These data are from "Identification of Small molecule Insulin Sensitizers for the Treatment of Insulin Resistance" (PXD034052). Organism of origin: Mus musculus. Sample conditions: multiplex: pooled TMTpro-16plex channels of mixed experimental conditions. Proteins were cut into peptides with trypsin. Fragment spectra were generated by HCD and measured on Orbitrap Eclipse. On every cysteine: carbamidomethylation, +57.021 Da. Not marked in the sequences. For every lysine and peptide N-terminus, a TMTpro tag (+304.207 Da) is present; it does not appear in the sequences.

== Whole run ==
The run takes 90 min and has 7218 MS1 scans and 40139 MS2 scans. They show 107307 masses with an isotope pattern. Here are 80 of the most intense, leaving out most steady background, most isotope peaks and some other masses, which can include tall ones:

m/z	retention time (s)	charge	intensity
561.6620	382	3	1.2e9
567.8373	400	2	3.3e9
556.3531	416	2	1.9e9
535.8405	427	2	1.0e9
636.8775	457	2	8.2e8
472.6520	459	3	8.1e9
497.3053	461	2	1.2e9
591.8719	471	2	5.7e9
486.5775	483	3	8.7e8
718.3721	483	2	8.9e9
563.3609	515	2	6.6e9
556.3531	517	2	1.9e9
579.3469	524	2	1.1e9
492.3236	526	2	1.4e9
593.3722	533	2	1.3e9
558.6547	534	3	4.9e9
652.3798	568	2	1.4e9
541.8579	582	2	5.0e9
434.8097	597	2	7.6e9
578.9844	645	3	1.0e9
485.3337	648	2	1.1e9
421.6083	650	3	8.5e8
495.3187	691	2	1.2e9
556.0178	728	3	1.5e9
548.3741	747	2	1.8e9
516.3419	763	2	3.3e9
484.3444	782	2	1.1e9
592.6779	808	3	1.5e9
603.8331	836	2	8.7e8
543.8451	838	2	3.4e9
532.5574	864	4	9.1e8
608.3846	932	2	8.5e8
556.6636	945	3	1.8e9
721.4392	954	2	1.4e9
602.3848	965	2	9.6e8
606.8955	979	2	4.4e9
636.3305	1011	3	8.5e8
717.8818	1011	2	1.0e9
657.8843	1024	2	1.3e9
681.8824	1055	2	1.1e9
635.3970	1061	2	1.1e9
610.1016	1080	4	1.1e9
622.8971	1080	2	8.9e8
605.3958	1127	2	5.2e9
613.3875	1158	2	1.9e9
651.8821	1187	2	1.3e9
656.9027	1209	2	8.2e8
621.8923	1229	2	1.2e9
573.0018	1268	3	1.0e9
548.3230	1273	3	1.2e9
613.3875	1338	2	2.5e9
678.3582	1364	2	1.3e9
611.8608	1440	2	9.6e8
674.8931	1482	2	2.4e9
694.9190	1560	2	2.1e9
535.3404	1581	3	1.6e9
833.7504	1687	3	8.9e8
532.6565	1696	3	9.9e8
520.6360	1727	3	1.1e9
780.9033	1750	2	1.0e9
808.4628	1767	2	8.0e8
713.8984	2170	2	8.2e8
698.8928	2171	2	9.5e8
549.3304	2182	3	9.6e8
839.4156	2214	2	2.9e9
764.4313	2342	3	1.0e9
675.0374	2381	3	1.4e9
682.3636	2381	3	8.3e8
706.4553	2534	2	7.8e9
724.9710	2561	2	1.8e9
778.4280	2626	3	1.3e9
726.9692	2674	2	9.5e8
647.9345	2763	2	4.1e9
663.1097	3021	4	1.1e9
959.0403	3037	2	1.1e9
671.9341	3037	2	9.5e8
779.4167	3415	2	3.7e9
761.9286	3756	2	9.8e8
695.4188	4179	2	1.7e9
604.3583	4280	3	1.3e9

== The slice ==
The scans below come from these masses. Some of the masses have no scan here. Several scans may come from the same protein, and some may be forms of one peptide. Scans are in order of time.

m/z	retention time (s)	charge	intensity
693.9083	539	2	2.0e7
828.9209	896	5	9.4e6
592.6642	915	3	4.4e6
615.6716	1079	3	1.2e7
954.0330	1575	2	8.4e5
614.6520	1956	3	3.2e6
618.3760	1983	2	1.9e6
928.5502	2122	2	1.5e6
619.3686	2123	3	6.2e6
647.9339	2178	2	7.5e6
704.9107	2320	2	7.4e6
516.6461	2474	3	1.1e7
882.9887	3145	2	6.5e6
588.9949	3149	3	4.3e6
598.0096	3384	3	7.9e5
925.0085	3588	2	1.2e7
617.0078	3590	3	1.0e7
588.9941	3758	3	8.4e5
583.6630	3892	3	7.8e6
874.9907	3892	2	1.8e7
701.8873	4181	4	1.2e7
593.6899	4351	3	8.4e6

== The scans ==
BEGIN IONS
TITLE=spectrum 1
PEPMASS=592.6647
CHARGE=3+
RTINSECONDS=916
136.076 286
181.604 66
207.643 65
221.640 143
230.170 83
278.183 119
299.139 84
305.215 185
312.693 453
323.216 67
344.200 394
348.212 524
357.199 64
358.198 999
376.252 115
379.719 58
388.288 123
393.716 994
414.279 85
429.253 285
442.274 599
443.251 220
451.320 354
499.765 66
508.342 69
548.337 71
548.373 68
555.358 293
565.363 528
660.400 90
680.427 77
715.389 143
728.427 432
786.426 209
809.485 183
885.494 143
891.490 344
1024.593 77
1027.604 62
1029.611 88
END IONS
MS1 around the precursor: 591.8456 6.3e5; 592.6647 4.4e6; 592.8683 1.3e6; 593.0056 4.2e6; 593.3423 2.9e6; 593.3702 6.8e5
First choice: HLCAVYYNK
Conf.: confident
Runners-up: none close
Peak assignments:
Imm-Y: 136.08
b1++: 221.64
b2++: 278.18
tag ion: 305.22
b3++: 358.20
b4++: 393.72
a1: 414.28
b1: 442.27
b5++: 443.25
y1: 451.32
y2-NH3: 548.34
b2: 555.36
y2: 565.36
b3: 715.39
y3: 728.43
b4: 786.43
b5: 885.49
y4: 891.49

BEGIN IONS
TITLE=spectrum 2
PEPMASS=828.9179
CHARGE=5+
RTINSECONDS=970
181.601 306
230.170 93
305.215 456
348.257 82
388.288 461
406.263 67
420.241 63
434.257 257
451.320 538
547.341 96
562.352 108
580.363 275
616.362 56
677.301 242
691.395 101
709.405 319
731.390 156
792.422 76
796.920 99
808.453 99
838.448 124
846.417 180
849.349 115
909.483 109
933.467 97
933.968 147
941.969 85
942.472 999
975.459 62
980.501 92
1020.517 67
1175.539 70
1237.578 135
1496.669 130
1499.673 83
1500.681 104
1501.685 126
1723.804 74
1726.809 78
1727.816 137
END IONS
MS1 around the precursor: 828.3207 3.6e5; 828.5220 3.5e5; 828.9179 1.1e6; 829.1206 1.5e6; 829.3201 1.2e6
First choice: no confident match

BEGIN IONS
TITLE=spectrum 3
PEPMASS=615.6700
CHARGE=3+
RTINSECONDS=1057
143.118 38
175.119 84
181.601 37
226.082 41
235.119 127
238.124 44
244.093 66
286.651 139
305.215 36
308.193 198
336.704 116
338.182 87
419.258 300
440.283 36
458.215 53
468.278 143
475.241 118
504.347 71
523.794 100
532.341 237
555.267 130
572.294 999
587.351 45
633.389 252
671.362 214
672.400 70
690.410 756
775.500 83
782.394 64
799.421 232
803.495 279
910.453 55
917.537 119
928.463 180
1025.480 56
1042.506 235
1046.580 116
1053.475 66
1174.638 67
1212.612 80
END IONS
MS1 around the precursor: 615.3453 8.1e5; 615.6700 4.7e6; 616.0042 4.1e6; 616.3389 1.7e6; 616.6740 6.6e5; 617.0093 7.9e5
First choice: NLTGLNEQVPHYR
Conf.: confident
Runners-up: none close
Peak assignments:
y1: 175.12
internal-NE-H2O: 226.08
internal-PH: 235.12
y3++: 238.12
internal-NE: 244.09
y4++: 286.65
tag ion: 305.22
y2: 338.18
b1: 419.26
y3-NH3: 458.22
y3: 475.24
a2: 504.35
b2: 532.34
y4-NH3: 555.27
y4: 572.29
b3: 633.39
y5: 671.36
b4-H2O: 672.40
b4: 690.41
a5: 775.50
y6-NH3: 782.39
y6: 799.42
b5: 803.50
y7-H2O: 910.45
b6: 917.54
y7: 928.46
y8-NH3: 1025.48
y8: 1042.51
b7: 1046.58
b8: 1174.64
y10: 1212.61

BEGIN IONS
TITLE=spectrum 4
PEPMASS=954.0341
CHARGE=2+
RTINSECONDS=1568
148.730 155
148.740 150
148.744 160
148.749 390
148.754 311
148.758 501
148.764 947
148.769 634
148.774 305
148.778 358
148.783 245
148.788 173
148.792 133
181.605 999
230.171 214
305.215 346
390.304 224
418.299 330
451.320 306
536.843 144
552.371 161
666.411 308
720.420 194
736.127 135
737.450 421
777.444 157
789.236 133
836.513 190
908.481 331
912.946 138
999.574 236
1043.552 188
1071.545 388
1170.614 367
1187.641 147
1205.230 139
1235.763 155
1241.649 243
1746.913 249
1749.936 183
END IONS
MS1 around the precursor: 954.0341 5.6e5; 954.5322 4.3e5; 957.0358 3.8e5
First choice: LNSTGMYVANTK
Conf.: confident
Runners-up: none close
Peak assignments:
tag ion: 305.22
a1: 390.30
b1: 418.30
y1: 451.32
y2: 552.37
y3: 666.41
b4: 720.42
y4: 737.45
b5: 777.44
y5: 836.51
b6: 908.48
y6: 999.57
a7: 1043.55
b7: 1071.55
b8: 1170.61
y8: 1187.64
b9: 1241.65

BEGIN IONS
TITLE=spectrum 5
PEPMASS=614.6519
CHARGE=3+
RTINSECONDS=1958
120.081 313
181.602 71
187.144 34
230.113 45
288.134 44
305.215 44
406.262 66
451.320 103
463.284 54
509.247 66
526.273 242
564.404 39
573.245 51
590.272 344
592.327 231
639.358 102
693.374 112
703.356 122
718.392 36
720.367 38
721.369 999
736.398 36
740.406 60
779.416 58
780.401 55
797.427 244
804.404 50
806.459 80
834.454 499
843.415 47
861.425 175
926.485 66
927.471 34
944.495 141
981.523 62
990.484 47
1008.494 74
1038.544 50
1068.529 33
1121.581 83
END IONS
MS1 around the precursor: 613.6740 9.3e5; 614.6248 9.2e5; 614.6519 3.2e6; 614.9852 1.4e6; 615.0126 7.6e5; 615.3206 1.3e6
First choice: TGEEIFGTIGM(ox)RPN
Conf.: confident
Runners-up: none close
Peak assignments:
Imm-F: 120.08
y2: 230.11
tag ion: 305.22
b1: 406.26
b2: 463.28
y5-CH4SO: 526.27
y5-NH3: 573.25
y5: 590.27
b3: 592.33
y6-CH4SO: 639.36
a4: 693.37
y6: 703.36
b4: 721.37
y7-CH4SO: 740.41
y8-CH4SO: 797.43
y7: 804.40
a5: 806.46
b5: 834.45
y8-H2O: 843.42
y8: 861.43
y9-CH4SO: 944.50
b6: 981.52
y9-H2O: 990.48
y9: 1008.49
b7: 1038.54
y10: 1121.58

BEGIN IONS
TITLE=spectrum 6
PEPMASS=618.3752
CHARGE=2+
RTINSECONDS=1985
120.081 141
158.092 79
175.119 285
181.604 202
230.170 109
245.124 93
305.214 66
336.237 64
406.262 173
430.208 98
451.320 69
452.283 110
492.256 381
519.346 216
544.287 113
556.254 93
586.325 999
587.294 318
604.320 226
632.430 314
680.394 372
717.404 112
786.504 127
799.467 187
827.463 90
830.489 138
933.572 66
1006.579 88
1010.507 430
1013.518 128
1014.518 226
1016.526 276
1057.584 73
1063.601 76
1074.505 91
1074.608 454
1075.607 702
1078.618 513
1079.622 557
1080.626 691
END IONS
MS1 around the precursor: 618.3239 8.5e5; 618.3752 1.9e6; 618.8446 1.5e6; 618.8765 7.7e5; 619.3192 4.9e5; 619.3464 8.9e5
First choice: TILPGFQR
Conf.: confident
Runners-up: none close
Peak assignments:
Imm-F: 120.08
y1-NH3: 158.09
y1: 175.12
tag ion: 305.21
b1: 406.26
internal-PGFQ: 430.21
b2: 519.35
y5-NH3: 587.29
y5: 604.32
b3: 632.43
y6: 717.40
b5: 786.50
y7: 830.49
b6: 933.57

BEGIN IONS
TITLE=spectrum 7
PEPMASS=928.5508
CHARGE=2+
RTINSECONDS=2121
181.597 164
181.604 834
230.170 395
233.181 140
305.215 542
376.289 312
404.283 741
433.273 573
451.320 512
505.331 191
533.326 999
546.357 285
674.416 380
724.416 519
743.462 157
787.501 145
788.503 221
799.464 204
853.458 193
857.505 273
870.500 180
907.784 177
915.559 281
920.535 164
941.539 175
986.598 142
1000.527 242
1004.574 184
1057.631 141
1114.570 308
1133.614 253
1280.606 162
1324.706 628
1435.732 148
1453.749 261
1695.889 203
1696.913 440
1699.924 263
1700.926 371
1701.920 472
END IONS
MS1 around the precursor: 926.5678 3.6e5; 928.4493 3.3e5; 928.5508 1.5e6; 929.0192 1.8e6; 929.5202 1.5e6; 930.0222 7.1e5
First choice: QLQLQAASNFK
Conf.: confident
Runners-up: none close
Peak assignments:
tag ion: 305.22
b1: 433.27
y1: 451.32
b2: 546.36
b3: 674.42
b4: 787.50
y4: 799.46
y5: 870.50
b5: 915.56
y6: 941.54
b6: 986.60
b7: 1057.63

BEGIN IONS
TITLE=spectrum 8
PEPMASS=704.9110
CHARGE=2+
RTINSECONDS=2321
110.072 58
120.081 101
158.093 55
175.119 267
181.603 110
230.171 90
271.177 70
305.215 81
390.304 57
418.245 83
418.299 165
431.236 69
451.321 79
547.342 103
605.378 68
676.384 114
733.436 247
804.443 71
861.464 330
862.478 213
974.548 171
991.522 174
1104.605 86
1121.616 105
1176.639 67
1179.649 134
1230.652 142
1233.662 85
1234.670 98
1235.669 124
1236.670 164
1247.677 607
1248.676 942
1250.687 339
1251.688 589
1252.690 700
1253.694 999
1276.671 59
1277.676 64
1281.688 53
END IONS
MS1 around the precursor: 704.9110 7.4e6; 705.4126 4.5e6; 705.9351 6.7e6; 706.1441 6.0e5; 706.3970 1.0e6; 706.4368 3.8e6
First choice: LEEQGIFLR
Conf.: confident
Runners-up: none close
Peak assignments:
Imm-F: 120.08
y1-NH3: 158.09
y1: 175.12
y2-NH3: 271.18
tag ion: 305.22
a1: 390.30
y3-NH3: 418.25
b1: 418.30
b2: 547.34
y5: 605.38
b3: 676.38
y6: 733.44
b4: 804.44
b5: 861.46
y7: 862.48
b6: 974.55
y8: 991.52
b7: 1121.62

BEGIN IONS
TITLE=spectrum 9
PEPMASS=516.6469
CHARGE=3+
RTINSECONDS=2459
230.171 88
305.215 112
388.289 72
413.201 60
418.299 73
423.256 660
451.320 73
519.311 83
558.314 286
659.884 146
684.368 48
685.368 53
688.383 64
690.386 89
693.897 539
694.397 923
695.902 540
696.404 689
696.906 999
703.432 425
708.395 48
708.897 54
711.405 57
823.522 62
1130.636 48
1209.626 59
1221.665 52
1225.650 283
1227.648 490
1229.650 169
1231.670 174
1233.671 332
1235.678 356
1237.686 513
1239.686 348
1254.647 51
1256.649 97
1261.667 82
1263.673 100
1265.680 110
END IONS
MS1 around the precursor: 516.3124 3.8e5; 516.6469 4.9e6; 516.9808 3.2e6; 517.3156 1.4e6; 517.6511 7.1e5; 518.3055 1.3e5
First choice: no reliable match

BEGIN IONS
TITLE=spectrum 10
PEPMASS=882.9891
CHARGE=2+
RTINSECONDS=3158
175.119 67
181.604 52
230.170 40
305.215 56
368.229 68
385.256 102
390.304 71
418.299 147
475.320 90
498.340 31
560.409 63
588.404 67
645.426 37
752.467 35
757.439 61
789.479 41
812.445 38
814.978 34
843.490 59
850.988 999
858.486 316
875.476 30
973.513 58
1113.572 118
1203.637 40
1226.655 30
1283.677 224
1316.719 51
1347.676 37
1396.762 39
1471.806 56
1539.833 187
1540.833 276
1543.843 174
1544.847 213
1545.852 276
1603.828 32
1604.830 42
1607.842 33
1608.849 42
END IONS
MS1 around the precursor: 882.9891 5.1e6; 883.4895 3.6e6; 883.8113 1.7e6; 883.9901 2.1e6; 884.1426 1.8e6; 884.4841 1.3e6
First choice: LGIGM(ox)DTCVIPLR
Conf.: confident
Runners-up: none close
Peak assignments:
y1: 175.12
tag ion: 305.22
y3-NH3: 368.23
y3: 385.26
a1: 390.30
b1: 418.30
b2: 475.32
y4: 498.34
a3: 560.41
b3: 588.40
b4: 645.43
y6: 757.44
b6-CH4SO: 843.49
prec-CH4SO++: 850.99
y7: 858.49
y8: 973.51
y10-CH4SO: 1113.57
b9-CH4SO: 1203.64
y11-CH4SO: 1226.66
y12-CH4SO: 1283.68
b10-CH4SO: 1316.72
y12: 1347.68

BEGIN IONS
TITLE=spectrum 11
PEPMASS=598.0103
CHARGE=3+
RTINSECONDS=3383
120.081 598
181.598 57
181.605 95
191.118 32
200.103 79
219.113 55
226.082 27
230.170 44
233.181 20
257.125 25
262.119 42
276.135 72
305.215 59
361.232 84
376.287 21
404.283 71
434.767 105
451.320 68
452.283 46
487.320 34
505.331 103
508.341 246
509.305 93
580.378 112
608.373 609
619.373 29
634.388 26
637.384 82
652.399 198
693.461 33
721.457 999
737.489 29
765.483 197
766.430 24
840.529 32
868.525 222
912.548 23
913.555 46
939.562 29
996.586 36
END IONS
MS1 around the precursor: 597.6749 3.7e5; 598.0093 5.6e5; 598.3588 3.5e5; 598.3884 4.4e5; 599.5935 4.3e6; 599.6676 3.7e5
First choice: VTFLFNEEGK
Conf.: confident
Runners-up: none close
Peak assignments:
Imm-F: 120.08
tag ion: 305.22
a1: 376.29
b1: 404.28
y1: 451.32
b2-H2O: 487.32
b2: 505.33
y2: 508.34
y3-H2O: 619.37
b3-H2O: 634.39
y3: 637.38
b3: 652.40
a4: 737.49
b4: 765.48
y4: 766.43
b5: 912.55

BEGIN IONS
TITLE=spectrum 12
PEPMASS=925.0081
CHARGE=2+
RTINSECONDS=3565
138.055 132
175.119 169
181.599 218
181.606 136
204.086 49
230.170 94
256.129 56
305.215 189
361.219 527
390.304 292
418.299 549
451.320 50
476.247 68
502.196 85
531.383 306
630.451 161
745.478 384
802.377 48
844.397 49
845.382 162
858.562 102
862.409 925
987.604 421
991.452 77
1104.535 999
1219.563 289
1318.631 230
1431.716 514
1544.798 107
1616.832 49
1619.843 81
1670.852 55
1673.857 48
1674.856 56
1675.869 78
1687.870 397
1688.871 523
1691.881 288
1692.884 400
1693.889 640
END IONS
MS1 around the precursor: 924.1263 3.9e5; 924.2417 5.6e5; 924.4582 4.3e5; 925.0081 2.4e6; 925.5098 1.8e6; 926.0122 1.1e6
First choice: ILVDLEPGTMDSVR
Conf.: confident
Runners-up: none close
Peak assignments:
y1: 175.12
internal-PGT: 256.13
tag ion: 305.22
y3: 361.22
a1: 390.30
b1: 418.30
y4: 476.25
internal-PGTMD: 502.20
b2: 531.38
b3: 630.45
b4: 745.48
y8-H2O: 844.40
y8-NH3: 845.38
b5: 858.56
y8: 862.41
b6: 987.60
y9: 991.45
y10: 1104.54
y11: 1219.56
y12: 1318.63
y13: 1431.72

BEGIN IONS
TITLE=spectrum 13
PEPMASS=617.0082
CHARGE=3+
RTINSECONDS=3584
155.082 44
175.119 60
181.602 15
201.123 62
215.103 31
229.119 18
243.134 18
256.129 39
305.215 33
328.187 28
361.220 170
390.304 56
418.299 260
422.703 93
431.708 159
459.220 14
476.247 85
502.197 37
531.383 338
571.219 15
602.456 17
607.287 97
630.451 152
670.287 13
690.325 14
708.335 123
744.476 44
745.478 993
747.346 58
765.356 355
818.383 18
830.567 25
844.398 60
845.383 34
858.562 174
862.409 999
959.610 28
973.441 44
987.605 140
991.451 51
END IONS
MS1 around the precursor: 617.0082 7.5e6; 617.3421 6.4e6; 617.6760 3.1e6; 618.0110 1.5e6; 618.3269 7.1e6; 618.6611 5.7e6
The same neutral mass as scan 12, at another charge and at about the same time. Shared peaks include scan 12's b4, b5, b6, y1, y3, y4, y8 and y9.
First choice: ILVDLEPGTMDSVR
Conf.: confident
Runners-up: none close
Peak assignments:
internal-PG: 155.08
y1: 175.12
internal-DL-CO: 201.12
internal-VD: 215.10
internal-DL: 229.12
internal-LE: 243.13
internal-PGT: 256.13
tag ion: 305.22
internal-LVD: 328.19
y3: 361.22
a1: 390.30
b1: 418.30
y8-H2O++: 422.70
y8++: 431.71
y4-NH3: 459.22
y4: 476.25
internal-PGTMD: 502.20
b2: 531.38
a3: 602.46
y5: 607.29
b3: 630.45
y6-H2O: 690.33
y6: 708.34
b4: 745.48
y7-H2O: 747.35
y7: 765.36
a5: 830.57
y8-H2O: 844.40
y8-NH3: 845.38
b5: 858.56
y8: 862.41
a6: 959.61
y9-H2O: 973.44
b6: 987.61
y9: 991.45

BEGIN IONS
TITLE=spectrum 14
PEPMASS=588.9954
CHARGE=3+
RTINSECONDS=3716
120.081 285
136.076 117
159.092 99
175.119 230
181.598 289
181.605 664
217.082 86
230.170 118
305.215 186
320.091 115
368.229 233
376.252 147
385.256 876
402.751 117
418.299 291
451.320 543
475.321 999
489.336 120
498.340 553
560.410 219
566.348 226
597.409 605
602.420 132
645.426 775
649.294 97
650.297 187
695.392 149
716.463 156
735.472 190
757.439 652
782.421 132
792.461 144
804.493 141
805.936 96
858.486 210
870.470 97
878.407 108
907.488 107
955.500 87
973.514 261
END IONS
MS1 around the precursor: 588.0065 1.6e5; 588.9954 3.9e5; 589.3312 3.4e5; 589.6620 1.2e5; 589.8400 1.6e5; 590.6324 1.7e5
The same neutral mass as scan 10, at another charge, but 9 min later. Recurring here: scan 10's b2, b4, y1, y3, y4, y6, y7 and y8.
First choice: LGIGM(ox)DTCVIPLR
Conf.: confident
Runners-up: none close
Peak assignments:
y1: 175.12
internal-DT: 217.08
tag ion: 305.22
internal-GM(ox)D: 320.09
y3-NH3: 368.23
y3: 385.26
b1: 418.30
b2: 475.32
y4: 498.34
a3: 560.41
y5: 597.41
b4: 645.43
y6: 757.44
b5: 792.46
y7: 858.49
b6: 907.49
y8-H2O: 955.50
y8: 973.51

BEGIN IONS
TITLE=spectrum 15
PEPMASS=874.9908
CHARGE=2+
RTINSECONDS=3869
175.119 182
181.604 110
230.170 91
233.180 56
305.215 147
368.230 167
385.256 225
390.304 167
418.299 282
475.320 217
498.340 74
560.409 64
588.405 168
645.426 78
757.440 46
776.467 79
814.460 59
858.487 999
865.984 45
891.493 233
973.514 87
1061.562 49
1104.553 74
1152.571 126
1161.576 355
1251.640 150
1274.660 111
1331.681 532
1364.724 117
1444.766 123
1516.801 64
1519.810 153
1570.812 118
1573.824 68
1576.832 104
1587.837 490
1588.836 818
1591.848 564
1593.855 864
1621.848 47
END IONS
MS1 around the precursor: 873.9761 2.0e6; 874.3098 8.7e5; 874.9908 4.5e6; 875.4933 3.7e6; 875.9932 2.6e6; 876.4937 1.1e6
Compared with scan 10, the neutral mass is about 16.00 Da lighter. Shared peaks include scan 10's b3, b4, y1, y3, y4, y6, y7 and y8. Moved by the same mass: that scan's y12 to 1331.68.
First choice: LGIGMDTCVIPLR
Conf.: confident
Runners-up: none close
Peak assignments:
y1: 175.12
tag ion: 305.22
y3-NH3: 368.23
y3: 385.26
a1: 390.30
b1: 418.30
b2: 475.32
y4: 498.34
a3: 560.41
b3: 588.41
b4: 645.43
y6: 757.44
b5: 776.47
y7: 858.49
prec-H2O++: 865.98
b6: 891.49
y8: 973.51
y9: 1104.55
b8: 1152.57
y10: 1161.58
b9: 1251.64
y11: 1274.66
y12: 1331.68
b10: 1364.72

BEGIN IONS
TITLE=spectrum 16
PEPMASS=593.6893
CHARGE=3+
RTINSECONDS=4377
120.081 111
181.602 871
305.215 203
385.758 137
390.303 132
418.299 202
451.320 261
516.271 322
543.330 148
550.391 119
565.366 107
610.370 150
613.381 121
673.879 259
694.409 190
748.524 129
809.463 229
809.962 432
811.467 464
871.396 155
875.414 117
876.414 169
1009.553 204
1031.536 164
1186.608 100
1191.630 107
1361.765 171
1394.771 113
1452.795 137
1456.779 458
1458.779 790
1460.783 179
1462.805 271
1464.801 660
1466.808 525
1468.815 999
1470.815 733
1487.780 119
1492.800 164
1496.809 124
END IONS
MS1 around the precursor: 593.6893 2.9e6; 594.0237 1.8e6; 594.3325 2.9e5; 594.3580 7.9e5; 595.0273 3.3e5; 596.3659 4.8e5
First choice: LFEISDVVVK with a sodium ion in place of a proton (+21.982 Da); the site is not settled
Conf.: probable
Runners-up: none close
Peak assignments:
Imm-F: 120.08
tag ion: 305.22
a1: 390.30
b1: 418.30
y1: 451.32
y7++: 543.33
y2: 550.39
b2: 565.37
b3: 694.41
y4: 748.52
b6: 1031.54
y9: 1361.77

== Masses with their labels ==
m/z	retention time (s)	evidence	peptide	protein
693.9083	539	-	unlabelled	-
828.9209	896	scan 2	unlabelled	-
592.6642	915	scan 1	HLCAVYYNK	Farsb
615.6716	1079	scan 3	NLTGLNEQVPHYR	Csnk2b
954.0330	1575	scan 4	LNSTGMYVANTK	Ubr4
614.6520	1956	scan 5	TGEEIFGTIGM(ox)RPN	Prmt1
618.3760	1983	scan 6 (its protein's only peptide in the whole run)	TILPGFQR	Dse (rests on one peptide)
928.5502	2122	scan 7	QLQLQAASNFK	Csnk2b
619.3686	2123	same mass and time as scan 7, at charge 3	QLQLQAASNFK	Csnk2b
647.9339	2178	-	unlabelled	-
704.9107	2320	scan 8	LEEQGIFLR	Ubr4
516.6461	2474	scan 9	unlabelled	-
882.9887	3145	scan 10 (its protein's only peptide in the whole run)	LGIGM(ox)DTCVIPLR	Sephs1 (rests on one peptide)
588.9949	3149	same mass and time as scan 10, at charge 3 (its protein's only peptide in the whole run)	LGIGM(ox)DTCVIPLR	Sephs1 (rests on one peptide)
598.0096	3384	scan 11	VTFLFNEEGK	Ubr4
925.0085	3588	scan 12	ILVDLEPGTMDSVR	Tubb5 (or a close relative)
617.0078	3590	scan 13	ILVDLEPGTMDSVR	Tubb5 (or a close relative)
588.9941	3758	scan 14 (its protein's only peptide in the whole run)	LGIGM(ox)DTCVIPLR	Sephs1 (rests on one peptide)
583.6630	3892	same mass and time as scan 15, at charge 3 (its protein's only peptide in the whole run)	LGIGMDTCVIPLR	Sephs1 (rests on one peptide)
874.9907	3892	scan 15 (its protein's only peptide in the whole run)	LGIGMDTCVIPLR	Sephs1 (rests on one peptide)
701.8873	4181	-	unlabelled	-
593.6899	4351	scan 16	LFEISDVVVK with a sodium ion in place of a proton (+21.982 Da); the site is not settled	Farsb

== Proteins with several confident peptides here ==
- Scans 1 and 16: 2 peptides of Phenylalanine--tRNA ligase beta subunit (Farsb, Q9WUA2). These scans cover residues 474-483 and 496-504 of its 589 residues.
- Scans 3 and 7: 2 peptides of Casein kinase II subunit beta (Csnk2b, P67871). These scans cover residues 35-47 and 198-208 of its 215 residues.
- Scans 4, 8 and 11: 3 peptides of E3 ubiquitin-protein ligase UBR4 (Ubr4, A2AN08). These scans cover residues 2047-2056, 2319-2330 and 3241-3249 of its 5180 residues.